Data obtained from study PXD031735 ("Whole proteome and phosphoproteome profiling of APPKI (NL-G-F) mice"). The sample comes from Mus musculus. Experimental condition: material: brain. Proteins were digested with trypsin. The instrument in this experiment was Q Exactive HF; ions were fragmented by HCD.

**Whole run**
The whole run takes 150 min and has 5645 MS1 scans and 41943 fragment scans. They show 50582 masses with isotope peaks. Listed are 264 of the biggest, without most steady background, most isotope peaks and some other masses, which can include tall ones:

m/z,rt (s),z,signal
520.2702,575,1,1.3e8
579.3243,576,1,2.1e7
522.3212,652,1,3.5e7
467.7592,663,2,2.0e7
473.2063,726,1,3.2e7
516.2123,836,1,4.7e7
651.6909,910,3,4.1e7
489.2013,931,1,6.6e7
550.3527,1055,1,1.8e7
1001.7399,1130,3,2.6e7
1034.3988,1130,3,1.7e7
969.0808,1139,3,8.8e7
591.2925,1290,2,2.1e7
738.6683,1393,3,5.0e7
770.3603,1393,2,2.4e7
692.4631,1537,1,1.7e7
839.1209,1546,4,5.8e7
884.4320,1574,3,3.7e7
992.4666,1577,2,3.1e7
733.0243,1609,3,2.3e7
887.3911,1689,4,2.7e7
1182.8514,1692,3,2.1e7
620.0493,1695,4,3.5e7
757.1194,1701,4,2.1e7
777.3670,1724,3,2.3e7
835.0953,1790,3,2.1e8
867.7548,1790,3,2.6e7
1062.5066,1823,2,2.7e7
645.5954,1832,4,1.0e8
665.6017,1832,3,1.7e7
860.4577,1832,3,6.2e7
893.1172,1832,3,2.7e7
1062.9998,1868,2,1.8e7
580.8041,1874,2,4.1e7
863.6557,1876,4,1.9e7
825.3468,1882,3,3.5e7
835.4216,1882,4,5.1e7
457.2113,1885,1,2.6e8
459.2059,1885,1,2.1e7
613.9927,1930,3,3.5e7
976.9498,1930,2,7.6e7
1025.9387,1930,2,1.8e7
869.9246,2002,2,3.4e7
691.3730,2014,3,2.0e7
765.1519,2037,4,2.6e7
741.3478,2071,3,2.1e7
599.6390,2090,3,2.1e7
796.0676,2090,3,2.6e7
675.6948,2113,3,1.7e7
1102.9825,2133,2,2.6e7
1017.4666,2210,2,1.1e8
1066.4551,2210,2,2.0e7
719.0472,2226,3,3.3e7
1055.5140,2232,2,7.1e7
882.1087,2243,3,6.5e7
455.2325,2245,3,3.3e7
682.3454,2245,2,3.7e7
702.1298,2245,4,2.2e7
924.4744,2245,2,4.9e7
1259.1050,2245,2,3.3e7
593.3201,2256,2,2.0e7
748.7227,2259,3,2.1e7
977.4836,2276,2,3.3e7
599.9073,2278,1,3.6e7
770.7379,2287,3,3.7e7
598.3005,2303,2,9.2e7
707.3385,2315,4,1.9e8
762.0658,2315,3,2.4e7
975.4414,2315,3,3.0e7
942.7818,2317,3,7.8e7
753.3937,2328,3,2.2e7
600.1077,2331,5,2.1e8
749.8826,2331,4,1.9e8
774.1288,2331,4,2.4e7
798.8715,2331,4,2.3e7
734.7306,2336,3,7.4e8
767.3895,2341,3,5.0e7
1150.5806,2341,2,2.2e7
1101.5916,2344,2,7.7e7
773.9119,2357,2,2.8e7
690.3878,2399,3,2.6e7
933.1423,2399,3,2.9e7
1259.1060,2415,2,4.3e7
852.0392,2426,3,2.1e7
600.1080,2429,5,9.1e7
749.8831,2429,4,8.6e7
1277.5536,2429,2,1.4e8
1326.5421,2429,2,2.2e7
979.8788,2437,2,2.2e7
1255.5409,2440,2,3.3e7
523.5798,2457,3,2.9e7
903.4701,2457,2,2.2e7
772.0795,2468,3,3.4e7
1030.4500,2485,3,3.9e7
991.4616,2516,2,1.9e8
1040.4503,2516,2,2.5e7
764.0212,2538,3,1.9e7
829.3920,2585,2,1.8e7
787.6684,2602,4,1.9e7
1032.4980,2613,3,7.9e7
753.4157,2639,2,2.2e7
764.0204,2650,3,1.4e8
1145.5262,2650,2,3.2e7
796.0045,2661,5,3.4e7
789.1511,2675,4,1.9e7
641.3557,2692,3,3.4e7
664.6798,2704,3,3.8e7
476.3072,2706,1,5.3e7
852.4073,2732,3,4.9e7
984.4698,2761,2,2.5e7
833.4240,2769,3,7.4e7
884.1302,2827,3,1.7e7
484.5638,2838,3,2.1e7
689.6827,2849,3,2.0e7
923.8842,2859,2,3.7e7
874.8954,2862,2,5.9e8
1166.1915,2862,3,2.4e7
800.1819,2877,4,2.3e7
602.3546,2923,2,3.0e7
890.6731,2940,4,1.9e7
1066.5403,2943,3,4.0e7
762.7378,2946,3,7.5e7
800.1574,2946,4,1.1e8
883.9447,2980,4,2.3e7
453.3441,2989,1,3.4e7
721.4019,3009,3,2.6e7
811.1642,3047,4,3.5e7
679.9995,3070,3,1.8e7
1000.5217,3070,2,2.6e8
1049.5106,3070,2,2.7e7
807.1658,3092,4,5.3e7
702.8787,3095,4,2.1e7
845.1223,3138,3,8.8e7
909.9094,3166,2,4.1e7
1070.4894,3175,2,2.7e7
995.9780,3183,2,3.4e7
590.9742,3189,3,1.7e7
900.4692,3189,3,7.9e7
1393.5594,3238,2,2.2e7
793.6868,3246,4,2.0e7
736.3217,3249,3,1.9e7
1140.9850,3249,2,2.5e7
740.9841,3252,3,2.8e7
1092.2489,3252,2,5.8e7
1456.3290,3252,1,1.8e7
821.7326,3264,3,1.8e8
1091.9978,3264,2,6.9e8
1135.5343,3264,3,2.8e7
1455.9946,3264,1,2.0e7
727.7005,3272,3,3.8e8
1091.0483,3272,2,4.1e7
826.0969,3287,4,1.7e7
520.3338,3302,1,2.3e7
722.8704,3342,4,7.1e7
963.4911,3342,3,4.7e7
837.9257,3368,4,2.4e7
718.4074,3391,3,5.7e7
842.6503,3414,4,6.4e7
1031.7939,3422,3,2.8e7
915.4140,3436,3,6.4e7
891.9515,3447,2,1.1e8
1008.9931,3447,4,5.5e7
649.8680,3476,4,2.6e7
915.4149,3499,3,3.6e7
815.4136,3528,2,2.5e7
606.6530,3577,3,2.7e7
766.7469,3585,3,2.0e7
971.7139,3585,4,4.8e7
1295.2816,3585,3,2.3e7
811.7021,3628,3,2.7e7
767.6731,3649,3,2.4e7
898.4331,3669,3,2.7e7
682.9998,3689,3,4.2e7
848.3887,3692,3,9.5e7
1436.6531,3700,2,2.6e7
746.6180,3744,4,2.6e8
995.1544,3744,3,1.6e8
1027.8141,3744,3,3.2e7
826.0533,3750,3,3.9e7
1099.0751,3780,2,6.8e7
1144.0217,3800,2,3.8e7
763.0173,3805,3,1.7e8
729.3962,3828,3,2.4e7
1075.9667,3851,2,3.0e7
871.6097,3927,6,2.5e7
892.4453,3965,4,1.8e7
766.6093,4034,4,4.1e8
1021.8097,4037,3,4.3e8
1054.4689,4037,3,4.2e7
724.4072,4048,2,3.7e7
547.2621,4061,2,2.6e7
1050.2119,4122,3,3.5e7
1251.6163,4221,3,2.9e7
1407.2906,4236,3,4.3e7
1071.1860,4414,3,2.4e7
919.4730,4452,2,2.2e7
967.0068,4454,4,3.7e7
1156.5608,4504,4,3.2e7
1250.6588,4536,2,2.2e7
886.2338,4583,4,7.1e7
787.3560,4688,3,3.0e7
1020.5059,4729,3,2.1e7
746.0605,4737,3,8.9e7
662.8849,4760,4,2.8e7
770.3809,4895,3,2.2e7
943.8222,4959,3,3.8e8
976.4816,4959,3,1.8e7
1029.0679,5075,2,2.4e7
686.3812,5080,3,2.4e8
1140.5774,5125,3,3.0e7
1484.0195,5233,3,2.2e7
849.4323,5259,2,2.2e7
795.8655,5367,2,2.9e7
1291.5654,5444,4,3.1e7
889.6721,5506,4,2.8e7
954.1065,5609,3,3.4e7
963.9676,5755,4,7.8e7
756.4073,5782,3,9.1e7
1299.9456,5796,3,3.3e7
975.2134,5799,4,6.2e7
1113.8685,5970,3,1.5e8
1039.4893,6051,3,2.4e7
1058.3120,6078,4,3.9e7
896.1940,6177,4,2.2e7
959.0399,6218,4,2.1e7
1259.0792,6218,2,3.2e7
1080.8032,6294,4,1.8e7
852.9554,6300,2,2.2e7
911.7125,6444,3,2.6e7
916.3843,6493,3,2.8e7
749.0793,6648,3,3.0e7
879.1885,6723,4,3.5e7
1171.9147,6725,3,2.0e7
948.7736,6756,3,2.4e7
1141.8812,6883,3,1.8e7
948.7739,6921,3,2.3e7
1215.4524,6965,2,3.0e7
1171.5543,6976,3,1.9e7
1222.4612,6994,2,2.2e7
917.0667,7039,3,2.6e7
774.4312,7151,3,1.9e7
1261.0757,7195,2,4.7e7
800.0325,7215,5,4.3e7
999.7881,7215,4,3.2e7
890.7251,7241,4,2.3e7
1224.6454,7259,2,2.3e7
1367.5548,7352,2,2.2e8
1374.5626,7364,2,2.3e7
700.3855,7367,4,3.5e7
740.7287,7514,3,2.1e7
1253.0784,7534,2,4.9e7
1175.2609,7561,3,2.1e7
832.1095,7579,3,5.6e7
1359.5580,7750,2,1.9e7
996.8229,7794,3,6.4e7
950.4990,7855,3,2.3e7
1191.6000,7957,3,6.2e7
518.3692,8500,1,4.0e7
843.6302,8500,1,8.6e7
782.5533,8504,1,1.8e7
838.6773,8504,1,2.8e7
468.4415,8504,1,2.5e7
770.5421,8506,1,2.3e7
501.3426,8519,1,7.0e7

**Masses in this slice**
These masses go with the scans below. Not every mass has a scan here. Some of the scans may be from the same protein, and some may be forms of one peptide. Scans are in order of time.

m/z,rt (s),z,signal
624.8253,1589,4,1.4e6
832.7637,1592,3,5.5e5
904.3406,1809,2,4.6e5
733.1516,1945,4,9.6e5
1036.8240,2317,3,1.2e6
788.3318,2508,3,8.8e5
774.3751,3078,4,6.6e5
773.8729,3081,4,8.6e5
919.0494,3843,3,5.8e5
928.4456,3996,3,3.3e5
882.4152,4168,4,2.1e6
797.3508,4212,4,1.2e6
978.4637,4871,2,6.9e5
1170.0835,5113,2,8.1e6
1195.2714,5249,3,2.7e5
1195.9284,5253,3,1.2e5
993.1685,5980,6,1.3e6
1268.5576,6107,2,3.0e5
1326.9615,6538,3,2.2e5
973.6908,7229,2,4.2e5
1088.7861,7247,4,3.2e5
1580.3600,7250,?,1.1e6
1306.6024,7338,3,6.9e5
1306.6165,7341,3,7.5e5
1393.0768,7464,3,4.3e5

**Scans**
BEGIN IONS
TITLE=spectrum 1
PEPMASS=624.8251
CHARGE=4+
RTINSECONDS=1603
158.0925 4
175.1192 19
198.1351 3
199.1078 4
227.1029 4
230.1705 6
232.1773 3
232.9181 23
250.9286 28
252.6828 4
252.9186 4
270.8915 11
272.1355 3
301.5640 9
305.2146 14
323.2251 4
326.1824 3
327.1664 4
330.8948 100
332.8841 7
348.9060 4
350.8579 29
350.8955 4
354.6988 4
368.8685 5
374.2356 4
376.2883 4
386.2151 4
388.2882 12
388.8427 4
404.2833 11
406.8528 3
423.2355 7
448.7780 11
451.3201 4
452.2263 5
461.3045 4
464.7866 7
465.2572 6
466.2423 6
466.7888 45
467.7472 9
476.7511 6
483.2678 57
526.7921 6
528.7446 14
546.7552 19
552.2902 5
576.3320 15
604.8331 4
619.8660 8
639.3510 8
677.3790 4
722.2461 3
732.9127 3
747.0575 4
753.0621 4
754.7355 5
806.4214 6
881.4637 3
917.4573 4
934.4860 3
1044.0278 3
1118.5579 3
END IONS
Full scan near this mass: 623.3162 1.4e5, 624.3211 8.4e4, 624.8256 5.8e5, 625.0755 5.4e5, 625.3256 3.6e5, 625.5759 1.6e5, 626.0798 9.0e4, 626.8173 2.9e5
Call: (tmtpro)-VGDTEK(tmtpro)PEPERS(ph)PPNR
ID confidence: 99%
Annotated peaks:
175.1192,y1
386.2151,y3
483.2678,y4
404.2833,b1
461.3045,b2
576.3320,b3
677.3790,b4
806.4214,b5
619.8660,b6^2
732.9127,b8^2
158.0925,y1-NH3
272.1355,y2-NH3
465.2572,y4-H2O
466.2423,y4-NH3
552.2902,y5-H3PO4
354.6988,y6-H3PO4^2
934.4860,y8-H3PO4
467.7472,y8-H3PO4^2
376.2883,a1
305.2146,cleaved tag

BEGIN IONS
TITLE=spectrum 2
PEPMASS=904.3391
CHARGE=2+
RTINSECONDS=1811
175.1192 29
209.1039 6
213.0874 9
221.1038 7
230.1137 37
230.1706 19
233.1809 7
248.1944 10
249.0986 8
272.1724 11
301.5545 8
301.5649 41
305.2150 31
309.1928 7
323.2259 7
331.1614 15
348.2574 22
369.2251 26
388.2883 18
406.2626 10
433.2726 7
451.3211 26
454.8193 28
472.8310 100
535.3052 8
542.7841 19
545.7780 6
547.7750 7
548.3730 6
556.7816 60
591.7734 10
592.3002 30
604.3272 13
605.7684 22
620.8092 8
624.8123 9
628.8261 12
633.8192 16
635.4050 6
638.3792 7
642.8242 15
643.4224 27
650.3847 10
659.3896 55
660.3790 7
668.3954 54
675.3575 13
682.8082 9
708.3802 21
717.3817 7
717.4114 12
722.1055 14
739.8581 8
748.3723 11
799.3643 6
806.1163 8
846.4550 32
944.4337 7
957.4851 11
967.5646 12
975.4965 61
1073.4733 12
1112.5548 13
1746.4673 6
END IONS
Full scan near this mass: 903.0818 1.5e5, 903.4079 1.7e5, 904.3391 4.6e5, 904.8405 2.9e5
Call: unknown

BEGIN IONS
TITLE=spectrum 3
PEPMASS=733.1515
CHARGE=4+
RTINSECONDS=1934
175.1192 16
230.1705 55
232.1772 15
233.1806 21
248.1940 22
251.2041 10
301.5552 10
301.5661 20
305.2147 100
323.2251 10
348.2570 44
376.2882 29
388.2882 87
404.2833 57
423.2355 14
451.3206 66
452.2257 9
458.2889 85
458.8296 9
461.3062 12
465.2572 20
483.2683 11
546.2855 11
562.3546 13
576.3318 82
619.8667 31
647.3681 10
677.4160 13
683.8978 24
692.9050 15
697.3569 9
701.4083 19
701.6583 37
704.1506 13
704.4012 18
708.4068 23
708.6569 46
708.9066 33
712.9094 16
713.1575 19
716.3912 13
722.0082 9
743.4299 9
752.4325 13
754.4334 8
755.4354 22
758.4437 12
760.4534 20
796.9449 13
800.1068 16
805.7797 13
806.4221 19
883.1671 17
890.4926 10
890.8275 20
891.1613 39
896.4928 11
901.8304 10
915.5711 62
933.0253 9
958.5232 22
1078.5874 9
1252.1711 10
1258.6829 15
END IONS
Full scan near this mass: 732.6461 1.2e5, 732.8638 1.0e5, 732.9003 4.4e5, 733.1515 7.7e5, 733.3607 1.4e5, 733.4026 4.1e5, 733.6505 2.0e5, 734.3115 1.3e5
Call: (tmtpro)-VGDTEK(tmtpro)PEPERS(ph)PPNRK(tmtpro) with an M+1 precursor
ID confidence: 80%
Alternative assignments: another sequence or form, probability 20%
Annotated peaks:
451.3206,y1
915.5711,y5
458.2889,y5^2
404.2833,b1
461.3062,b2
576.3318,b3
806.4221,b5
619.8667,b6^2
683.8978,y9-H3PO4^2
796.9449,y11-H3PO4^2
958.5232,b12-H3PO4^2
376.2882,a1
708.4068,precursor-H3PO4^4
465.2572,PPNR internal
760.4534,TEK(tmtpro)P internal
305.2147,cleaved tag
708.6569,precursor-H3PO4^4 13C
708.9066,precursor-H3PO4^4 13C2

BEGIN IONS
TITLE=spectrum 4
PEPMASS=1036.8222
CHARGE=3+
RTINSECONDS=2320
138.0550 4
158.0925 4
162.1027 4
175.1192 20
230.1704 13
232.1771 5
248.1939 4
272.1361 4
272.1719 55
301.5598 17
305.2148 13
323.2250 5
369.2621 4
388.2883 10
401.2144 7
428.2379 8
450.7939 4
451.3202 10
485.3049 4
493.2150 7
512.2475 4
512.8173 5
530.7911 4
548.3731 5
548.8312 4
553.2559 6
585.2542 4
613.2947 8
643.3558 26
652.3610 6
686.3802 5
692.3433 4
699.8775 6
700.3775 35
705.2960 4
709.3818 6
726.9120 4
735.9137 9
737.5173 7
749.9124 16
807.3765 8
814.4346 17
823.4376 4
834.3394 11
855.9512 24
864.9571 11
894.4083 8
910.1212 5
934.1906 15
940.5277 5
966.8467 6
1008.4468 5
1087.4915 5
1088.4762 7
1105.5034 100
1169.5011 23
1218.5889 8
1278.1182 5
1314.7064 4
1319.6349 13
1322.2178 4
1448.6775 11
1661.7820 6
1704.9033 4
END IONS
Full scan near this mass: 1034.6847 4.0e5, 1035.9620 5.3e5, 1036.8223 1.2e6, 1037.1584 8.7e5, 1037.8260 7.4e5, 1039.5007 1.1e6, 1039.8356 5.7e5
Call: (tmtpro)-K(tmtpro)YS(ph)NSDNVETIPNSGHM(ox)EEPR
ID confidence: 85%
Alternative assignments: (tmtpro)-K(tmtpro)YSNS(ph)DNVETIPNSGHM(ox)EEPR, probability 10%
The doubt is over which residue is modified.
Annotated peaks, taking the likeliest candidate:
175.1192,y1
272.1719,y2
401.2144,y3
1169.5011,y10
585.2542,y10^2
737.5173,b1
369.2621,b1^2
450.7939,b2^2
692.3433,b6^2
158.0925,y1-NH3
512.2475,y4-H2O
613.2947,y5-CH4SO
807.3765,y7-CH4SO
894.4083,y8-CH4SO
1008.4468,y9-CH4SO
1105.5034,y10-CH4SO
553.2559,y10-CH4SO^2
1218.5889,y11-CH4SO
1319.6349,y12-CH4SO
1448.6775,y13-CH4SO
1661.7820,y15-CH4SO
485.3049,b3-H3PO4^2
643.3558,b6-H3PO4^2
700.3775,b7-H3PO4^2
749.9124,b8-H3PO4^2
814.4346,b9-H3PO4^2
864.9571,b10-H3PO4^2
493.2150,PNSGH internal
305.2148,cleaved tag

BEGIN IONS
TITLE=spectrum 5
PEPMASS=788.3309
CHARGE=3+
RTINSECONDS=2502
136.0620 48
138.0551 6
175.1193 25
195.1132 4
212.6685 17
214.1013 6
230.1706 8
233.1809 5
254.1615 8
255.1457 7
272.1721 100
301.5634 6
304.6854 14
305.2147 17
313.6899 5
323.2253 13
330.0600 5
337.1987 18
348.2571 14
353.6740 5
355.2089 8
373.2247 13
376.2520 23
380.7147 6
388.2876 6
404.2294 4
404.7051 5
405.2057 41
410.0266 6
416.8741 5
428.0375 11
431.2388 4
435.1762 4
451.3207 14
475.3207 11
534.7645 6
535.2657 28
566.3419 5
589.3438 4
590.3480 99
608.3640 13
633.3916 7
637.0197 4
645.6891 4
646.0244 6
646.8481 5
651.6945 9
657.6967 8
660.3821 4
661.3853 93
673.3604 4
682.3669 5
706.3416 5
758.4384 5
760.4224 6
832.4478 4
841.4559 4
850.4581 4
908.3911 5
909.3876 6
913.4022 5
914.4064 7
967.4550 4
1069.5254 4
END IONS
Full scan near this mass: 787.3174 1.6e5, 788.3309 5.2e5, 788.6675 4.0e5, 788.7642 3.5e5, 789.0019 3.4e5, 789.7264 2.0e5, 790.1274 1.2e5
Call: (tmtpro)-AVDAPPS(ph)S(ph)VTST(ph)PRT(ph)PR
ID confidence: 20%
Alternative assignments: (tmtpro)-AVDAPPS(ph)SVTS(ph)T(ph)PRT(ph)PR, probability 20%; (tmtpro)-AVDAPPSS(ph)VTS(ph)T(ph)PRT(ph)PR, probability 15%; (tmtpro)-AVDAPPS(ph)SVT(ph)ST(ph)PRT(ph)PR, probability 15%; another sequence or form, probability 30%
The doubt is over which residue is modified.
Annotated peaks, taking the likeliest candidate:
175.1193,y1
272.1721,y2
706.3416,y5
353.6740,y5^2
376.2520,b1
475.3207,b2
590.3480,b3
661.3853,b4
758.4384,b5
254.1615,y2-H2O
255.1457,y2-NH3
355.2089,y3-H3PO4
435.1762,y3-H2O
608.3640,y5-H3PO4
304.6854,y5-H3PO4^2
348.2571,a1
633.3916,a4
195.1132,PP internal
305.2147,cleaved tag

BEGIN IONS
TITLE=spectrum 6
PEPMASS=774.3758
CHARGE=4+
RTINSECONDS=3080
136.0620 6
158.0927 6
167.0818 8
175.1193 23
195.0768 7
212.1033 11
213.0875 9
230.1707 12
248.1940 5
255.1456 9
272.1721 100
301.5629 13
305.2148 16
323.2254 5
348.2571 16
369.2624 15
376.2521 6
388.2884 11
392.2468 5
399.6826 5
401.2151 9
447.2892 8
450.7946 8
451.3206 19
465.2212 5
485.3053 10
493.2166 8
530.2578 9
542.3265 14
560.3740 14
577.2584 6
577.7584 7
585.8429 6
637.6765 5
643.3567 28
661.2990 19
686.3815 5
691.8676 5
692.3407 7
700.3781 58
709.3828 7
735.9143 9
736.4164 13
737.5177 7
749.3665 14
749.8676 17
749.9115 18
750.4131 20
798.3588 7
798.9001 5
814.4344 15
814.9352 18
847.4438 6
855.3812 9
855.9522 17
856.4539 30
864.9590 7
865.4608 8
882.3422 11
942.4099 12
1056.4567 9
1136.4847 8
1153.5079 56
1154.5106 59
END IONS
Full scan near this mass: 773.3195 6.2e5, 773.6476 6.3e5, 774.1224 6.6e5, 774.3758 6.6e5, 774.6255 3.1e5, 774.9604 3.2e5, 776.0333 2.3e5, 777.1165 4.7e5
Call: (tmtpro)-K(tmtpro)YS(ph)NSDNVETIPNSGHMEEPR with an M+2 precursor
ID confidence: 98%
Annotated peaks:
175.1193,y1
272.1721,y2
401.2151,y3
530.2578,y4
661.2990,y5
798.3588,y6
399.6826,y6^2
855.3812,y7
942.4099,y8
1056.4567,y9
1153.5079,y10
577.2584,y10^2
737.5177,b1
369.2624,b1^2
450.7946,b2^2
692.3407,b6^2
749.3665,b7^2
798.9001,b8^2
158.0927,y1-NH3
255.1456,y2-NH3
1136.4847,y10-NH3
485.3053,b3-H3PO4^2
542.3265,b4-H3PO4^2
585.8429,b5-H3PO4^2
643.3567,b6-H3PO4^2
700.3781,b7-H3PO4^2
749.9115,b8-H3PO4^2
814.4344,b9-H3PO4^2
864.9590,b10-H3PO4^2
212.1033,PN internal
493.2166,PNSGH internal
305.2148,cleaved tag
577.7584,y10^2 13C
749.8676,b7^2 13C
750.4131,b8-H3PO4^2 13C
814.9352,b9-H3PO4^2 13C
865.4608,b10-H3PO4^2 13C
1154.5106,y10 13C

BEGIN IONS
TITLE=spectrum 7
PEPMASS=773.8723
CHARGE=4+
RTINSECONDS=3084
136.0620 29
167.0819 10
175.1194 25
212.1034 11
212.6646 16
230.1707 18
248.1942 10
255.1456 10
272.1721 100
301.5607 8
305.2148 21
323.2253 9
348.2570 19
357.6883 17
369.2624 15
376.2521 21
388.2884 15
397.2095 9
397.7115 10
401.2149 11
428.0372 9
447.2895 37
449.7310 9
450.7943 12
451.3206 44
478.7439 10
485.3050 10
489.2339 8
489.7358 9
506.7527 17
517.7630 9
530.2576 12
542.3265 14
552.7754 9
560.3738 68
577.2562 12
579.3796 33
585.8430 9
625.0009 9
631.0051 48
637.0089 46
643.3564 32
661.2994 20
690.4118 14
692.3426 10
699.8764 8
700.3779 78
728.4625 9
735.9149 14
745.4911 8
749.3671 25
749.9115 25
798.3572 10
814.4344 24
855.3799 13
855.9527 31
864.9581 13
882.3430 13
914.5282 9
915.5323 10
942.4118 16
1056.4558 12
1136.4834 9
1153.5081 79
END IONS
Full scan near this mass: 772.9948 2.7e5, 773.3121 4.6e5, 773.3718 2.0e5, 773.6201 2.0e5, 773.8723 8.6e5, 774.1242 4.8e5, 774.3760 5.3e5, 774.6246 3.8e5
Compared with scan 4, the neutral mass is about 15.98 Da lighter. Shared peaks include scan 4's b1^2, b2^2, b6^2, y1, y2 and y3. Moved by the same mass, divided by the ion's charge: that scan's y10 to 1153.5081, y10^2 to 577.2562.
Call: (tmtpro)-K(tmtpro)YS(ph)NSDNVETIPNSGHMEEPR
ID confidence: 98%
Annotated peaks:
175.1194,y1
272.1721,y2
401.2149,y3
530.2576,y4
661.2994,y5
798.3572,y6
855.3799,y7
942.4118,y8
1056.4558,y9
1153.5081,y10
577.2562,y10^2
369.2624,b1^2
450.7943,b2^2
692.3426,b6^2
749.3671,b7^2
255.1456,y2-NH3
1136.4834,y10-NH3
485.3050,b3-H3PO4^2
542.3265,b4-H3PO4^2
585.8430,b5-H3PO4^2
643.3564,b6-H3PO4^2
700.3779,b7-H3PO4^2
749.9115,b8-H3PO4^2
814.4344,b9-H3PO4^2
864.9581,b10-H3PO4^2
212.1034,PN internal
305.2148,cleaved tag

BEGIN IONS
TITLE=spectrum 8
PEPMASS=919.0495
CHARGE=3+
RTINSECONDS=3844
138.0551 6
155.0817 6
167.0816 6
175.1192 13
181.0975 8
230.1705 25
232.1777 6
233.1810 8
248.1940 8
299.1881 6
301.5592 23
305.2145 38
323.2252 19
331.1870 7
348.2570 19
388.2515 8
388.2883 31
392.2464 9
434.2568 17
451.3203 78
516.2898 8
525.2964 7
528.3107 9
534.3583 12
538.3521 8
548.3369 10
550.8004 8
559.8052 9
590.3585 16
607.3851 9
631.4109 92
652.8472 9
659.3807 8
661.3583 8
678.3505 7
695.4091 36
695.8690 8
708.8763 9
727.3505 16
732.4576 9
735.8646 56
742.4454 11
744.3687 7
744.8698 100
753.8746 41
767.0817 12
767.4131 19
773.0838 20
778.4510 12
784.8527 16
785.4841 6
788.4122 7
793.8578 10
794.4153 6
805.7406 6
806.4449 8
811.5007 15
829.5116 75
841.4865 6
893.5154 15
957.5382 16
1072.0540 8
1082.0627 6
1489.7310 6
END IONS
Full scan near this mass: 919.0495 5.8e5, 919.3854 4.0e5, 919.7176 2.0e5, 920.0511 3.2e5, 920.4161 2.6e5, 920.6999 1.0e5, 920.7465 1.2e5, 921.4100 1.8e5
Call: (tmtpro)-ERS(ph)FS(ph)RS(ph)WS(ph)DPTPM(ox)K(tmtpro)
ID confidence: 40%
Alternative assignments: (tmtpro)-ERSFS(ph)RS(ph)WS(ph)DPT(ph)PM(ox)K(tmtpro), probability 20%; (tmtpro)-ERS(ph)FSRS(ph)WS(ph)DPT(ph)PM(ox)K(tmtpro), probability 20%; another sequence or form, probability 20%
The doubt is over which residue is modified.
Annotated peaks, taking the likeliest candidate:
451.3203,y1
695.4091,y3
893.5154,y5
434.2568,b1
590.3585,b2
534.3583,y2-CH4SO
631.4109,y3-CH4SO
732.4576,y4-CH4SO
778.4510,y4-H2O
829.5116,y5-CH4SO
659.3807,b3-H3PO4
806.4449,b4-H3PO4
305.2145,cleaved tag

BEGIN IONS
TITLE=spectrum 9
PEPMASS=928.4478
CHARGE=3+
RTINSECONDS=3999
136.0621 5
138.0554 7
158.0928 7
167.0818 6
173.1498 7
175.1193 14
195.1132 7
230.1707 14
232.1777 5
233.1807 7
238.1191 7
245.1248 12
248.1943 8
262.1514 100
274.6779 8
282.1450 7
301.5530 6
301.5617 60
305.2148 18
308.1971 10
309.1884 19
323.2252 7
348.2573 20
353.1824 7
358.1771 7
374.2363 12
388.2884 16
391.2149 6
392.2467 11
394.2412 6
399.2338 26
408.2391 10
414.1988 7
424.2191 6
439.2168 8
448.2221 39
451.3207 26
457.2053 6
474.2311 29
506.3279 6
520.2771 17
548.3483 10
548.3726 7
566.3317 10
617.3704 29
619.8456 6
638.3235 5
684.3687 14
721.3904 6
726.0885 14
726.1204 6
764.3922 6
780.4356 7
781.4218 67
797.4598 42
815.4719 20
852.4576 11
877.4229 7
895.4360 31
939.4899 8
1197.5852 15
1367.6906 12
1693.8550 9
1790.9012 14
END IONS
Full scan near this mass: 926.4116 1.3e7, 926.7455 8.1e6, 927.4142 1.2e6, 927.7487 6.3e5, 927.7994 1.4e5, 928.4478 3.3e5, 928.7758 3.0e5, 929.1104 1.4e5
Call: (tmtpro)-SRS(ph)PT(ph)PPSAAGLGSNSAPPIPDSR
ID confidence: 85%
Alternative assignments: (tmtpro)-SRS(ph)PTPPS(ph)AAGLGSNSAPPIPDSR, probability 5%
The doubt is over which residue is modified.
Annotated peaks, taking the likeliest candidate:
175.1193,y1
262.1514,y2
474.2311,y4
684.3687,y6
781.4218,y7
391.2149,y7^2
852.4576,y8
939.4899,y9
1197.5852,y12
1367.6906,y14
1693.8550,y18
1790.9012,y19
392.2467,b1
548.3483,b2
274.6779,b2^2
358.1771,b3^2
158.0928,y1-NH3
245.1248,y2-NH3
457.2053,y4-NH3
764.3922,y7-NH3
617.3704,b3-H3PO4
309.1884,b3-H3PO4^2
895.4360,b5-H3PO4
448.2221,b5-H3PO4^2
195.1132,PP internal
282.1450,PPS internal
308.1971,PPI internal
353.1824,PPSA internal
424.2191,PPSAA internal
520.2771,PPIPD internal
305.2148,cleaved tag

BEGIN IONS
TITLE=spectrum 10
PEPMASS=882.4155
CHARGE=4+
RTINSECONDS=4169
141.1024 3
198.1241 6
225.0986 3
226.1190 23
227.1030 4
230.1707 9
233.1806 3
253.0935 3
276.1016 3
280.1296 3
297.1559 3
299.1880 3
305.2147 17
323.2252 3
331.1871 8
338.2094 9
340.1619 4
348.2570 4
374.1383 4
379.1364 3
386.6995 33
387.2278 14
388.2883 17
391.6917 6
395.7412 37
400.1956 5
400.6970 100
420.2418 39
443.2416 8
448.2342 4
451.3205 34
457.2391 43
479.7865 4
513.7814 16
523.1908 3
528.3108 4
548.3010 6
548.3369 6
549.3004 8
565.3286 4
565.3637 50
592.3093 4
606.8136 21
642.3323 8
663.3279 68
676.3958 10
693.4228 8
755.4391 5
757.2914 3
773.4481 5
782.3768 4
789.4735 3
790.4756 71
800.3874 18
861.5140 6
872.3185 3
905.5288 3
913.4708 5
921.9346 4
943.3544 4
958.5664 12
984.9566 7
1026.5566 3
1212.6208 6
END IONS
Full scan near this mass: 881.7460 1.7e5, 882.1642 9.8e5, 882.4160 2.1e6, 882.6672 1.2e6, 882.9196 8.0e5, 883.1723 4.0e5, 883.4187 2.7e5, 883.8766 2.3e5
Call: (tmtpro)-N(deam)GADHLLADAY(ph)SGHDGSPEM(ox)QPAPQNK(tmtpro) with an M+1 precursor
ID confidence: 90%
Annotated peaks:
451.3205,y1
565.3637,y2
693.4228,y3
790.4756,y4
395.7412,y4^2
861.5140,y5
958.5664,y6
479.7865,y6^2
420.2418,b1
548.3010,b3
663.3279,b4
800.3874,b5
400.6970,b5^2
913.4708,b6
457.2391,b6^2
1026.5566,b7
513.7814,b7^2
549.3004,b8^2
1212.6208,b9
606.8136,b9^2
642.3323,b10^2
548.3369,y2-NH3
676.3958,y3-NH3
773.4481,y4-NH3
387.2278,y4-NH3^2
782.3768,b5-H2O
391.6917,b5-H2O^2
448.2342,b6-H2O^2
198.1241,QP-CO internal
225.0986,DH-CO internal
226.1190,QP internal
227.1030,PE internal
253.0935,DH internal
276.1016,M(ox)Q internal
297.1559,QPA internal
340.1619,PQN internal
374.1383,PEM(ox) internal
305.2147,cleaved tag

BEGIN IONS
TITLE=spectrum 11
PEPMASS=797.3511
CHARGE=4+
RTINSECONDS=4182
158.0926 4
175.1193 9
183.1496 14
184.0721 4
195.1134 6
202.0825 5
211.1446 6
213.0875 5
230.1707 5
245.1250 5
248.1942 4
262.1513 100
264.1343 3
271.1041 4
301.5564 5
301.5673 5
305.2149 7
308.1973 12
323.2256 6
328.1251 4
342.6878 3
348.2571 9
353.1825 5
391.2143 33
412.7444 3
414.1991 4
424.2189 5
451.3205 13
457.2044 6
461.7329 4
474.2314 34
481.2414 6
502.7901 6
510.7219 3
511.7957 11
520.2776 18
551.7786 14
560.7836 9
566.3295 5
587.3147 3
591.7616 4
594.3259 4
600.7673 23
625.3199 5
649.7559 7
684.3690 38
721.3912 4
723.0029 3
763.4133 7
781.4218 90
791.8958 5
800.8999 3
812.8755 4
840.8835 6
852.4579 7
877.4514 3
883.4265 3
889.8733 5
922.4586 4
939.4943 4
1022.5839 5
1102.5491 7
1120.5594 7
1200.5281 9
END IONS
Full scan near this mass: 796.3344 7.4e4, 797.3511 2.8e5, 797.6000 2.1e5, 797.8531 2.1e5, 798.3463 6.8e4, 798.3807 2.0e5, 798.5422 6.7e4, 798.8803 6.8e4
Against scan 9, the neutral mass is about 403.05 Da heavier. Recurring here: that scan's y1, y2, y4, y6, y7, y7^2, y8 and y9.
Call: (tmtpro)-S(ph)RS(ph)RS(ph)PT(ph)PPSAAGLGSNSAPPIPDSR
ID confidence: 80%
Alternative assignments: another sequence or form, probability 20%
Annotated peaks:
175.1193,y1
262.1513,y2
474.2314,y4
587.3147,y5
684.3690,y6
342.6878,y6^2
781.4218,y7
391.2143,y7^2
852.4579,y8
939.4943,y9
158.0926,y1-NH3
245.1250,y2-NH3
457.2044,y4-NH3
763.4133,y7-H2O
922.4586,y9-NH3
461.7329,y9-NH3^2
510.7219,b5-H3PO4^2
649.7559,b7-H3PO4^2
889.8733,b13-H3PO4^2
183.1496,PI-CO internal
184.0721,SN-H2O internal
195.1134,PP internal
202.0825,SN internal
211.1446,PI internal
213.0875,PD internal
308.1973,PPI internal
353.1825,PPSA internal
424.2189,PPSAA internal
481.2414,PPSAAG internal
520.2776,PPIPD internal
305.2149,cleaved tag

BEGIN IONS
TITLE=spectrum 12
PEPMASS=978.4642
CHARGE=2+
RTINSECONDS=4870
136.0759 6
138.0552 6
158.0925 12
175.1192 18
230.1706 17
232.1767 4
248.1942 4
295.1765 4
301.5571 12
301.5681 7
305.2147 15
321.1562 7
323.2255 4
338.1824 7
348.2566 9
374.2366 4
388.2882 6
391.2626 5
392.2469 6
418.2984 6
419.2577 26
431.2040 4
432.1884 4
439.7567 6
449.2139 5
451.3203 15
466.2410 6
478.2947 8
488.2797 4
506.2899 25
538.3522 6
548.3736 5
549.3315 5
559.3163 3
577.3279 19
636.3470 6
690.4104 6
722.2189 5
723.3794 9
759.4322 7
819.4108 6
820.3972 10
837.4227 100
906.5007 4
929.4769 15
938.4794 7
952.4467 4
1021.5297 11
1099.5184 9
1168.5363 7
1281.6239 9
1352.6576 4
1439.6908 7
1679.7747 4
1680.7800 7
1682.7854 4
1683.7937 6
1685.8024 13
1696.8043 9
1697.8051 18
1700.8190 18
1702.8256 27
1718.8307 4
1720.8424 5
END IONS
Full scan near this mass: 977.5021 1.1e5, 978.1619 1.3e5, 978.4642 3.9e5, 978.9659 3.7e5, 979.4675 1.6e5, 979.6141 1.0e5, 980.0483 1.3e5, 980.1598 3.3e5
Call: (tmtpro)-NSAIS(ph)FDNSGIQYR
ID confidence: 99%
Annotated peaks:
175.1192,y1
338.1824,y2
466.2410,y3
636.3470,y5
723.3794,y6
837.4227,y7
952.4467,y8
1099.5184,y9
419.2577,b1
506.2899,b2
577.3279,b3
690.4104,b4
158.0925,y1-NH3
321.1562,y2-NH3
449.2139,y3-NH3
819.4108,y7-H2O
820.3972,y7-NH3
1168.5363,y10-H3PO4
1281.6239,y11-H3PO4
1352.6576,y12-H3PO4
1439.6908,y13-H3PO4
488.2797,b2-H2O
559.3163,b3-H2O
759.4322,b5-H3PO4
906.5007,b6-H3PO4
1021.5297,b7-H3PO4
391.2626,a1
478.2947,a2
549.3315,a3
929.4769,precursor-H3PO4^2
136.0759,imm. Y
305.2147,cleaved tag

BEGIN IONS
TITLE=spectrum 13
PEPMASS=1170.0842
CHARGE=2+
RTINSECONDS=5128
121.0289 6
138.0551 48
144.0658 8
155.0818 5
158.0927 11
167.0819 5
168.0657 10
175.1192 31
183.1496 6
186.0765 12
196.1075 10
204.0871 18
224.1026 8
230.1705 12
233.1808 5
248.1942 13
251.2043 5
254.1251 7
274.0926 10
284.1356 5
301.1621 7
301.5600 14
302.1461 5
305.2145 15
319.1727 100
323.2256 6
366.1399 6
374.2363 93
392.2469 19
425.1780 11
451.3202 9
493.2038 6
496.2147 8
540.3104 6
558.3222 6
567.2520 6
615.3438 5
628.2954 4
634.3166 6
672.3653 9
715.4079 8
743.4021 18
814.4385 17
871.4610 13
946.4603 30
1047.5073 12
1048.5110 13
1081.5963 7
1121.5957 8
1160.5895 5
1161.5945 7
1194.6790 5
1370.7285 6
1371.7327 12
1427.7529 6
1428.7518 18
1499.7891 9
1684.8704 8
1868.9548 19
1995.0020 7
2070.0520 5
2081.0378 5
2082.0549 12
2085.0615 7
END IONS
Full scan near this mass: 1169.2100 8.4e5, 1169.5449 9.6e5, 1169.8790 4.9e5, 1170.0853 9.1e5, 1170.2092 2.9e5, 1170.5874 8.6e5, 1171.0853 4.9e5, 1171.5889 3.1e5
Call: (tmtpro)-SPS(ph)GGAAGPLLTPSQSLDGSR
ID confidence: 65%
Alternative assignments: (tmtpro)-S(ph)PSGGAAGPLLTPSQSLDGSR, probability 35%
The doubt is over which residue is modified.
Annotated peaks, taking the likeliest candidate:
175.1192,y1
319.1727,y3
634.3166,y6
946.4603,y9
1047.5073,y10
1160.5895,y11
1370.7285,y13
1427.7529,y14
392.2469,b1
158.0927,y1-NH3
301.1621,y3-H2O
302.1461,y3-NH3
558.3222,b3-H3PO4
615.3438,b4-H3PO4
672.3653,b5-H3PO4
743.4021,b6-H3PO4
814.4385,b7-H3PO4
871.4610,b8-H3PO4
1081.5963,b10-H3PO4
1194.6790,b11-H3PO4
628.2954,PSQSLD internal
305.2145,cleaved tag
1048.5110,y10 13C

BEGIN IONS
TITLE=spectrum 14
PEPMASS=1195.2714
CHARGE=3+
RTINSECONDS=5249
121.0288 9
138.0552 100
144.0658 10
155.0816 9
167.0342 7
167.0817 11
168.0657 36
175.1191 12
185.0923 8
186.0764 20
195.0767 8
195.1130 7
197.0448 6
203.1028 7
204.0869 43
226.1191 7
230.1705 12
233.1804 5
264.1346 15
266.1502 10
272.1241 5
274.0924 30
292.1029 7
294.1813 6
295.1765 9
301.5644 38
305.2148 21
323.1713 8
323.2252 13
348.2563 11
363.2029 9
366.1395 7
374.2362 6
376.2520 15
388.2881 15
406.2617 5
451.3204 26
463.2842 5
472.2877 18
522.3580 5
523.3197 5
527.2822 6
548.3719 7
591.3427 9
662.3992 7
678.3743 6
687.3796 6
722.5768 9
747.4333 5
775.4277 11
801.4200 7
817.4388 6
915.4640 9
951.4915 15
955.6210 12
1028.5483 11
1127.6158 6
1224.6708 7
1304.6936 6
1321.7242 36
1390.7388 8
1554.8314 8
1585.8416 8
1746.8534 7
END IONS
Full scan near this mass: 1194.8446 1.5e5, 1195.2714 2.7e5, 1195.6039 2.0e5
Call: (tmtpro)-AFK(tmtpro)PEETSSNSDPPS(ph)PPVLNNSQPLSR
ID confidence: 98%
Annotated peaks:
175.1191,y1
472.2877,y4
687.3796,y6
801.4200,y7
915.4640,y8
1028.5483,y9
1127.6158,y10
1224.6708,y11
1321.7242,y12
376.2520,b1
523.3197,b2
955.6210,b3
951.4915,b12^2
1304.6936,y12-NH3
1390.7388,y13-H3PO4
348.2563,a1
294.1813,PPV internal
305.2148,cleaved tag

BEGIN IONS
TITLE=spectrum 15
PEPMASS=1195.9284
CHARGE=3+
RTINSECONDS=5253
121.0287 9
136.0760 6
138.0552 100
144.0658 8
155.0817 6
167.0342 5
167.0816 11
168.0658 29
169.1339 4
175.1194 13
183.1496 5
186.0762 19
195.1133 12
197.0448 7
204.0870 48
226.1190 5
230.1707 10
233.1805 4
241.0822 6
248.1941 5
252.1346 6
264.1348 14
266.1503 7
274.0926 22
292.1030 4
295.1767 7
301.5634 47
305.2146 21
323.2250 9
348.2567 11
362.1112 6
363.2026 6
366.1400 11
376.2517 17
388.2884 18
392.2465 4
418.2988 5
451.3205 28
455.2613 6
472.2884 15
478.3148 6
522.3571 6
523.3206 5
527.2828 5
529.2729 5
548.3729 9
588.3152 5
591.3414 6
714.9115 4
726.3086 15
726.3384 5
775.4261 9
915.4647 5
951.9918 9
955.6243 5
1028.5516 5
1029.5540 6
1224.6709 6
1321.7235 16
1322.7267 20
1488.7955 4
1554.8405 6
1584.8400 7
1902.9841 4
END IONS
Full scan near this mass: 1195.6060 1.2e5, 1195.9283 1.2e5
Call: (tmtpro)-AFK(tmtpro)PEETSSNSDPPS(ph)PPVLNNSQPLSR with an M+2 precursor
ID confidence: 35%
Alternative assignments: (tmtpro)-AFK(tmtpro)PEET(ph)SSN(deam)SDPPSPPVLNNSQPLSR with an M+1 precursor, probability 30%; (tmtpro)-AFK(tmtpro)PEETSSNS(ph)DPPSPPVLNNSQPLSR with an M+2 precursor, probability 10%; (tmtpro)-AFK(tmtpro)PEETS(ph)SNSDPPSPPVLNNSQPLSR with an M+2 precursor, probability 5%; another sequence or form, probability 20%
Annotated peaks, taking the likeliest candidate:
175.1194,y1
472.2884,y4
915.4647,y8
1028.5516,y9
1224.6709,y11
1321.7235,y12
376.2517,b1
523.3206,b2
955.6243,b3
478.3148,b3^2
455.2613,y4-NH3
1584.8400,y15-H3PO4
348.2567,a1
305.2146,cleaved tag
1029.5540,y9 13C
1322.7267,y12 13C

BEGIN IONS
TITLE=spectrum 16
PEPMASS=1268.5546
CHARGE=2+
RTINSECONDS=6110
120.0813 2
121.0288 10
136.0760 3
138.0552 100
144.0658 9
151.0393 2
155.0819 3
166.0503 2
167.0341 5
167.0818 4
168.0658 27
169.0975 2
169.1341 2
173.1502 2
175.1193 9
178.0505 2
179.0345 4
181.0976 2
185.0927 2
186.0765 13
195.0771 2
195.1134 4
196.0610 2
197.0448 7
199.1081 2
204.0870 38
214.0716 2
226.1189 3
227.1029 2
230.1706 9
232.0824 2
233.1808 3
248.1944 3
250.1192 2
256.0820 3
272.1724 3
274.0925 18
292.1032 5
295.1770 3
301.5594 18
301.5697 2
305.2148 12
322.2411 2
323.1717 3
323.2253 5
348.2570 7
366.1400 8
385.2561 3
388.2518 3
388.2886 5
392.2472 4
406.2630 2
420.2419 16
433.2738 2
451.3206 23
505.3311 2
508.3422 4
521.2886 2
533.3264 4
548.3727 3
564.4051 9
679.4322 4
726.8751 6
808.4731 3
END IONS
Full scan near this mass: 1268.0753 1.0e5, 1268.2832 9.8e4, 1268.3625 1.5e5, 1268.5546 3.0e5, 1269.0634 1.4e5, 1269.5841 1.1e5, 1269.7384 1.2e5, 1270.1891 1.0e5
Call: (tmtpro)-DIGS(ph)ES(ph)TEDQAMEDIK(tmtpro)
ID confidence: 35%
Alternative assignments: (tmtpro)-DIGS(ph)EST(ph)EDQAMEDIK(tmtpro), probability 30%; (tmtpro)-DIGSES(ph)T(ph)EDQAMEDIK(tmtpro), probability 20%
The doubt is over which residue is modified.
Annotated peaks, taking the likeliest candidate:
451.3206,y1
564.4051,y2
679.4322,y3
808.4731,y4
420.2419,b1
533.3264,b2
392.2472,a1
505.3311,a2
305.2148,cleaved tag

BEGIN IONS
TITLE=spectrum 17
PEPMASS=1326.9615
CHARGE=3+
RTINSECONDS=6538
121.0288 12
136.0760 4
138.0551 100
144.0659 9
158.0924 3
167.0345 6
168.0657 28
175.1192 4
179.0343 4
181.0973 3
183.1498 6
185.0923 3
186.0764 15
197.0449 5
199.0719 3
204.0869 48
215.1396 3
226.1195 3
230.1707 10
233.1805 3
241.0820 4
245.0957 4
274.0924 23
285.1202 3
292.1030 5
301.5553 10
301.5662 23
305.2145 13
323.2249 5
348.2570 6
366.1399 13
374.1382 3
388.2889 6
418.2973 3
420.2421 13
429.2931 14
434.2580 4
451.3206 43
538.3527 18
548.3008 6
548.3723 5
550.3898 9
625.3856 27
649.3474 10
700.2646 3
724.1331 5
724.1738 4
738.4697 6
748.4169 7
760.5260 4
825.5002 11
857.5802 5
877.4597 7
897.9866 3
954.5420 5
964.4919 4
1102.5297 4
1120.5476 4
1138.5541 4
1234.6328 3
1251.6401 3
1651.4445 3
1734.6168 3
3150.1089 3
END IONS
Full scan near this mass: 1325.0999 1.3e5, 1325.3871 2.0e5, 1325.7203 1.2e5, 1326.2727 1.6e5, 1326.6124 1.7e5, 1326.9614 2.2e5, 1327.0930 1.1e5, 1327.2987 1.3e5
Call: (tmtpro)-DQTVESSSLPM(ox)ESQEEEATENS(ph)TLESLSSK(tmtpro) with an M+2 precursor
ID confidence: 30%
Alternative assignments: (tmtpro)-DQTVESSSLPM(ox)ESQEEEATENST(ph)LESLSSK(tmtpro) with an M+2 precursor, probability 25%; (tmtpro)-DQTVESSSLPM(ox)ESQEEEAT(ph)ENSTLESLSSK(tmtpro) with an M+2 precursor, probability 15%; (tmtpro)-DQTVESSSLPM(ox)ES(ph)QEEEATENSTLESLSSK(tmtpro) with an M+2 precursor, probability 15%
The doubt is over which residue is modified.
Annotated peaks, taking the likeliest candidate:
451.3206,y1
538.3527,y2
625.3856,y3
738.4697,y4
825.5002,y5
954.5420,y6
420.2421,b1
548.3008,b2
649.3474,b3
748.4169,b4
877.4597,b5
964.4919,b6
1138.5541,b8
1251.6401,b9
1120.5476,b8-H2O
374.1382,PM(ox)E internal
305.2145,cleaved tag

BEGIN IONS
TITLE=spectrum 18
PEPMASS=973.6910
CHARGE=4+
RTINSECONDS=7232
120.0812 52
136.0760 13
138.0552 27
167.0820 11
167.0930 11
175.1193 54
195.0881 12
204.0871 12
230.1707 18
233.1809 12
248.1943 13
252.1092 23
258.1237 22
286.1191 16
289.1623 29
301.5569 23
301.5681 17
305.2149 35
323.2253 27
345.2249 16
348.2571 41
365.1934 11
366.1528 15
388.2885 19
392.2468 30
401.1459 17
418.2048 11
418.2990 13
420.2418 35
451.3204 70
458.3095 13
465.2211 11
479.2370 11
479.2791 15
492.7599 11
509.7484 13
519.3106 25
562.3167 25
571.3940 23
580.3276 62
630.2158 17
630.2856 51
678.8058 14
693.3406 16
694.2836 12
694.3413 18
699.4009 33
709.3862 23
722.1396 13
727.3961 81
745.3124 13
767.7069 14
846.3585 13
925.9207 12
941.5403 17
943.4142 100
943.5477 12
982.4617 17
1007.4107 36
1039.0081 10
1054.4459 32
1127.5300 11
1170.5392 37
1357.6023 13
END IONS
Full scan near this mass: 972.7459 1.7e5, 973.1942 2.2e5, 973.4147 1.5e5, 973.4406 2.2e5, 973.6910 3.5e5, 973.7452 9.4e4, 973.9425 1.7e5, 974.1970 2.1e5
Call: (tmtpro)-SSTFSS(ph)FDNDIENHLIGGHNVVQPTDM(ox)EENR with an M+2 precursor
ID confidence: 50%
Alternative assignments: (tmtpro)-SSTFS(ph)SFDNDIENHLIGGHNVVQPTDM(ox)EENR with an M+2 precursor, probability 40%
The doubt is over which residue is modified.
Annotated peaks, taking the likeliest candidate:
175.1193,y1
289.1623,y2
418.2048,y3
694.2836,y5
1007.4107,y8
392.2468,b1
479.2791,b2
580.3276,b3
727.3961,b4
630.2856,y5-CH4SO
745.3124,y6-CH4SO
846.3585,y7-CH4SO
943.4142,y8-CH4SO
1170.5392,y10-CH4SO
562.3167,b3-H2O
709.3862,b4-H2O
699.4009,a4
252.1092,GGH internal
365.1934,NHL internal
366.1528,GGHN internal
120.0812,imm. F
305.2149,cleaved tag

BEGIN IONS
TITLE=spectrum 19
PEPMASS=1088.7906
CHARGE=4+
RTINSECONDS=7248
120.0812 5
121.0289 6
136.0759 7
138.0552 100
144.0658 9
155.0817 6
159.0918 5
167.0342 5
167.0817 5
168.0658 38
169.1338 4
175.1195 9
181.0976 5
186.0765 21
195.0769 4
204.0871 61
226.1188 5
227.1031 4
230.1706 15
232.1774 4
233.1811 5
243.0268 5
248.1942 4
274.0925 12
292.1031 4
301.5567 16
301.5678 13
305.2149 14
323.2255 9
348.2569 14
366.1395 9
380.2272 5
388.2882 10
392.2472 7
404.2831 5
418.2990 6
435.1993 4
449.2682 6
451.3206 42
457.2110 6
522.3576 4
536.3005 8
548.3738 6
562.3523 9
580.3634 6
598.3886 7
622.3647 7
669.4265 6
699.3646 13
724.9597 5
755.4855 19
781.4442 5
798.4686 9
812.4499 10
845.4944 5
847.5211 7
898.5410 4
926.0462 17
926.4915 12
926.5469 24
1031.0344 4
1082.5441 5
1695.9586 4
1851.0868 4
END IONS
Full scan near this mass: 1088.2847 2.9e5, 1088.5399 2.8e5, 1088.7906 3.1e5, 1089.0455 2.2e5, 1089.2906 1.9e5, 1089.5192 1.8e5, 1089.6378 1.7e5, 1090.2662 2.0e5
Call: (tmtpro)-SGSYLNSS(ph)INS(ph)AWSEHSLDPEDIRDELK(tmtpro)K(tmtpro) with an M+2 precursor
ID confidence: 15%
Alternative assignments: (tmtpro)-SGSYLNSS(ph)INSAWS(ph)EHSLDPEDIRDELK(tmtpro)K(tmtpro) with an M+2 precursor, probability 15%; (tmtpro)-SGSYLNS(ph)SINS(ph)AWSEHSLDPEDIRDELK(tmtpro)K(tmtpro) with an M+2 precursor, probability 10%; (tmtpro)-SGSYLNS(ph)SINSAWS(ph)EHSLDPEDIRDELK(tmtpro)K(tmtpro) with an M+2 precursor, probability 10%; another sequence or form, probability 50%
The doubt is over which residue is modified.
Annotated peaks, taking the likeliest candidate:
451.3206,y1
755.4855,y7^2
1851.0868,y10
926.0462,y10^2
392.2472,b1
449.2682,b2
536.3005,b3
699.3646,b4
812.4499,b5
926.4915,b6
1082.5441,b8-H3PO4
136.0759,imm. Y
159.0918,imm. W
305.2149,cleaved tag
926.5469,y10^2 13C

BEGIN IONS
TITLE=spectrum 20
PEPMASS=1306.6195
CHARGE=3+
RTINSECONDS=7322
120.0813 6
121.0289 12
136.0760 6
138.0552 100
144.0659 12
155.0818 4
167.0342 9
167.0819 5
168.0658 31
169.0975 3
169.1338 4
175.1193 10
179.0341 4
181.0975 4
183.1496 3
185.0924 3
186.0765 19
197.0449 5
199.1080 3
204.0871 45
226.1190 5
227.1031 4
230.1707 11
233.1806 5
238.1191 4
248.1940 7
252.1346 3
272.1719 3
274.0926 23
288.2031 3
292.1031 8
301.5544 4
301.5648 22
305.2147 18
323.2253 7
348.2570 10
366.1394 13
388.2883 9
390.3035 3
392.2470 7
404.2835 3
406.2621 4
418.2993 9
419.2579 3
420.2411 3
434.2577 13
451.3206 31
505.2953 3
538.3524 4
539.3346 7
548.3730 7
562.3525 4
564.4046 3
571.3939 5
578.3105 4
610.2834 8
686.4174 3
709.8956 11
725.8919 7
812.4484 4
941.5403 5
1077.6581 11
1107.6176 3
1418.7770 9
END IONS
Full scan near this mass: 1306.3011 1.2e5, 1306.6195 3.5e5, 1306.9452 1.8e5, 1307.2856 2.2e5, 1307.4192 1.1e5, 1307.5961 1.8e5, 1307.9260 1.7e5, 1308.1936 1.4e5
Call: (tmtpro)-SGSYLNS(ph)SINS(ph)AWSEHSLDPEDIRDELK(tmtpro)
ID confidence: 10%
Alternative assignments: (tmtpro)-SGSYLNS(ph)SINSAWS(ph)EHSLDPEDIRDELK(tmtpro), probability 10%; (tmtpro)-SGSYLNS(ph)SINSAWSEHS(ph)LDPEDIRDELK(tmtpro), probability 10%; (tmtpro)-SGSYLNS(ph)S(ph)INSAWSEHSLDPEDIRDELK(tmtpro), probability 5%; another sequence or form, probability 65%
The doubt is over which residue is modified.
Annotated peaks, taking the likeliest candidate:
451.3206,y1
564.4046,y2
1077.6581,y6
539.3346,y6^2
1418.7770,y9
709.8956,y9^2
392.2470,b1
812.4484,b5
136.0760,imm. Y
305.2147,cleaved tag

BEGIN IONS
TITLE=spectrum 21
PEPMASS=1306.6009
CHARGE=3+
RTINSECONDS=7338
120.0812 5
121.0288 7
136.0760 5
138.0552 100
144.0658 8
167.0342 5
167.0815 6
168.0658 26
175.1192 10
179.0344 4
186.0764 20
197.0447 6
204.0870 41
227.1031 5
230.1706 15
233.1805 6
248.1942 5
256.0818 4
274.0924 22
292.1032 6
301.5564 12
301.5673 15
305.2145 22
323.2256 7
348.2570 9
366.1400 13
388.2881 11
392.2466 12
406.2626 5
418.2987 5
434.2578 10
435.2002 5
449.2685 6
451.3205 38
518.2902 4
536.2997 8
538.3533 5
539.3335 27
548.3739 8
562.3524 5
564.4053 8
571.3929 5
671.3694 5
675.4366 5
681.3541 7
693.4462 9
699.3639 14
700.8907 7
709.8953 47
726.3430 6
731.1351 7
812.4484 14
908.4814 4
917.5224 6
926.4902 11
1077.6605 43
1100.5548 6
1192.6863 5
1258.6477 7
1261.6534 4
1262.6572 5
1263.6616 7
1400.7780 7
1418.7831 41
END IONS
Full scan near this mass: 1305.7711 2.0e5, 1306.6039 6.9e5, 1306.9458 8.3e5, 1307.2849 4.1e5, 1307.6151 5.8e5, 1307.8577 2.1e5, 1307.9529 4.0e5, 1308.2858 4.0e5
Call: (tmtpro)-SGSYLNSSINS(ph)AWS(ph)EHSLDPEDIRDELK(tmtpro)
ID confidence: 20%
Alternative assignments: (tmtpro)-SGSYLNSSINS(ph)AWSEHS(ph)LDPEDIRDELK(tmtpro), probability 15%; (tmtpro)-SGSYLNSSINSAWS(ph)EHS(ph)LDPEDIRDELK(tmtpro), probability 10%; (tmtpro)-SGSYLNS(ph)S(ph)INSAWSEHSLDPEDIRDELK(tmtpro), probability 10%; another sequence or form, probability 45%
The doubt is over which residue is modified.
Annotated peaks, taking the likeliest candidate:
451.3205,y1
564.4053,y2
693.4462,y3
1077.6605,y6
539.3335,y6^2
1192.6863,y7
1418.7831,y9
709.8953,y9^2
392.2466,b1
449.2685,b2
536.2997,b3
699.3639,b4
812.4484,b5
926.4902,b6
1100.5548,b8
675.4366,y3-H2O
1400.7780,y9-H2O
700.8907,y9-H2O^2
518.2902,b3-H2O
681.3541,b4-H2O
908.4814,b6-H2O
671.3694,a4
227.1031,PE internal
726.3430,PEDIRD internal
136.0760,imm. Y
305.2145,cleaved tag

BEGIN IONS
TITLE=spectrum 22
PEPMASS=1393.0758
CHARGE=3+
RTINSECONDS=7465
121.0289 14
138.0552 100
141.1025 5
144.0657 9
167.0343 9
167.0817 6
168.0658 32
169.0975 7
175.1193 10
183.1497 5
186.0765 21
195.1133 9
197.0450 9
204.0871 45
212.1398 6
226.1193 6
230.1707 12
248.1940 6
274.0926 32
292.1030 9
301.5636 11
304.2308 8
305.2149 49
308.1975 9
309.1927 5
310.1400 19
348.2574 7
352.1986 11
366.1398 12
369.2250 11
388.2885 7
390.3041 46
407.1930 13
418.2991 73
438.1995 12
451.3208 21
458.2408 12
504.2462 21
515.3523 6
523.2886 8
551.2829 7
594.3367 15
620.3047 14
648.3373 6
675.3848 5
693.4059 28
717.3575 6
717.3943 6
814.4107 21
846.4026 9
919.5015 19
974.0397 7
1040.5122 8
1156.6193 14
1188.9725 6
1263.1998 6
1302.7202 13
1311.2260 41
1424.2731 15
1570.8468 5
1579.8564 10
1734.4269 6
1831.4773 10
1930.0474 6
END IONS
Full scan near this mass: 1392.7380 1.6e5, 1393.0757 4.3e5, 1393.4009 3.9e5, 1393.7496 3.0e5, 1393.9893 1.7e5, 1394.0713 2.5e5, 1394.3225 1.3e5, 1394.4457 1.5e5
Call: (tmtpro)-LPPPPDQLS(ph)PEPPLPAAQPLTSASTLTRPEVPQPPR with an M+1 precursor
ID confidence: 80%
Alternative assignments: (tmtpro)-LPPPPDQ(deam)LS(ph)PEPPLPAAQPLTSASTLTRPEVPQPPR, probability 10%
The 1 Da shift has two readings: isotope or deamidation.
Annotated peaks, taking the likeliest candidate:
175.1193,y1
369.2250,y3
594.3367,y5
693.4059,y6
919.5015,y8
974.0397,y18^2
1311.2260,y25^2
1424.2731,y27^2
418.2991,b1
515.3523,b2
352.1986,y3-NH3
1930.0474,y18-NH3
1302.7202,y25-NH3^2
1831.4773,b32-H2O^2
390.3041,a1
308.1975,PPL internal
310.1400,PPD internal
407.1930,PPPD internal
438.1995,PPDQ internal
504.2462,PPPPD internal
551.2829,PPDQL internal
648.3373,PPPDQL internal
305.2149,cleaved tag

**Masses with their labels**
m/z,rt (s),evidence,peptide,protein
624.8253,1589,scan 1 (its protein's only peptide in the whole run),(tmtpro)-VGDTEK(tmtpro)PEPERS(ph)PPNR,Splicing factor C9orf78 homolog (Q3TQI7) (rests on one peptide)
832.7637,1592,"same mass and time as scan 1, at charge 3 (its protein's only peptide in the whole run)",(tmtpro)-VGDTEK(tmtpro)PEPERS(ph)PPNR,Splicing factor C9orf78 homolog (Q3TQI7) (rests on one peptide)
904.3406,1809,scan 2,unknown,-
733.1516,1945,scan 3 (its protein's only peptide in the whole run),(tmtpro)-VGDTEK(tmtpro)PEPERS(ph)PPNRK(tmtpro) with an M+1 precursor (uncertain),"Splicing factor C9orf78 homolog (Q3TQI7), if the peptide is right (rests on one peptide)"
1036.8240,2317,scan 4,(tmtpro)-K(tmtpro)YS(ph)NSDNVETIPNSGHM(ox)EEPR (site uncertain),Gpr158
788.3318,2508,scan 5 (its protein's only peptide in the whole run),(tmtpro)-AVDAPPS(ph)S(ph)VTST(ph)PRT(ph)PR (only a guess),"Clip3, if the peptide is right (rests on one peptide)"
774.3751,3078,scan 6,(tmtpro)-K(tmtpro)YS(ph)NSDNVETIPNSGHMEEPR with an M+2 precursor,Gpr158
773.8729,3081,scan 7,(tmtpro)-K(tmtpro)YS(ph)NSDNVETIPNSGHMEEPR,Gpr158
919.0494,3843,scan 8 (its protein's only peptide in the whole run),(tmtpro)-ERS(ph)FS(ph)RS(ph)WS(ph)DPTPM(ox)K(tmtpro) (only a guess),"Nsmf, if the peptide is right (rests on one peptide)"
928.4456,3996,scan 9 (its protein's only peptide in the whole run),(tmtpro)-SRS(ph)PT(ph)PPSAAGLGSNSAPPIPDSR (site uncertain),Cherp (rests on one peptide)
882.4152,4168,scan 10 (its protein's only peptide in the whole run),(tmtpro)-N(deam)GADHLLADAY(ph)SGHDGSPEM(ox)QPAPQNK(tmtpro) with an M+1 precursor,Nsmf (rests on one peptide)
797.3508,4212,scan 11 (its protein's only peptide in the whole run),(tmtpro)-S(ph)RS(ph)RS(ph)PT(ph)PPSAAGLGSNSAPPIPDSR (uncertain),"Cherp, if the peptide is right (rests on one peptide)"
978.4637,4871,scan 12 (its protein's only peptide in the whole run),(tmtpro)-NSAIS(ph)FDNSGIQYR,Gabrb3 (rests on one peptide)
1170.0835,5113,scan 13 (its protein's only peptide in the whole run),(tmtpro)-SPS(ph)GGAAGPLLTPSQSLDGSR (site uncertain),Kctd12 (rests on one peptide)
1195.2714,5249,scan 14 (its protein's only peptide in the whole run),(tmtpro)-AFK(tmtpro)PEETSSNSDPPS(ph)PPVLNNSQPLSR,Zfc3h1 (rests on one peptide)
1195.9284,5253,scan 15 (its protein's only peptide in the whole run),(tmtpro)-AFK(tmtpro)PEETSSNSDPPS(ph)PPVLNNSQPLSR with an M+2 precursor (only a guess),"Zfc3h1, if the peptide is right (rests on one peptide)"
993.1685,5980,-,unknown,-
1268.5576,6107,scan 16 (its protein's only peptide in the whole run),(tmtpro)-DIGS(ph)ES(ph)TEDQAMEDIK(tmtpro) (site uncertain),"CSN1S1 of Bos taurus, a contaminant (rests on one peptide)"
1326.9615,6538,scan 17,(tmtpro)-DQTVESSSLPM(ox)ESQEEEATENS(ph)TLESLSSK(tmtpro) with an M+2 precursor (site uncertain),Gpr158
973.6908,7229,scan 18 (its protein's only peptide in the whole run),(tmtpro)-SSTFSS(ph)FDNDIENHLIGGHNVVQPTDM(ox)EENR with an M+2 precursor (site uncertain),Tbc1d1 (rests on one peptide)
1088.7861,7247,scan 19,(tmtpro)-SGSYLNSS(ph)INS(ph)AWSEHSLDPEDIRDELK(tmtpro)K(tmtpro) with an M+2 precursor (only a guess),"Gpr158, if the peptide is right"
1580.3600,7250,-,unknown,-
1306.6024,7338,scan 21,(tmtpro)-SGSYLNSSINS(ph)AWS(ph)EHSLDPEDIRDELK(tmtpro) (only a guess),"Gpr158, if the peptide is right"
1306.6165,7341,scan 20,(tmtpro)-SGSYLNS(ph)SINS(ph)AWSEHSLDPEDIRDELK(tmtpro) (only a guess),"Gpr158, if the peptide is right"
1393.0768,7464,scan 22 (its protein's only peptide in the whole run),(tmtpro)-LPPPPDQLS(ph)PEPPLPAAQPLTSASTLTRPEVPQPPR with an M+1 precursor (uncertain),Cc2d1a (rests on one peptide)

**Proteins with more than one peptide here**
- Scans 4, 6, 7 and 17: 2 peptides of Metabotropic glycine receptor (Gpr158, Q8C419). These scans cover residues 826-855 and 942-962 of its 1200 residues. Scans 19, 20 and 21 may belong here too.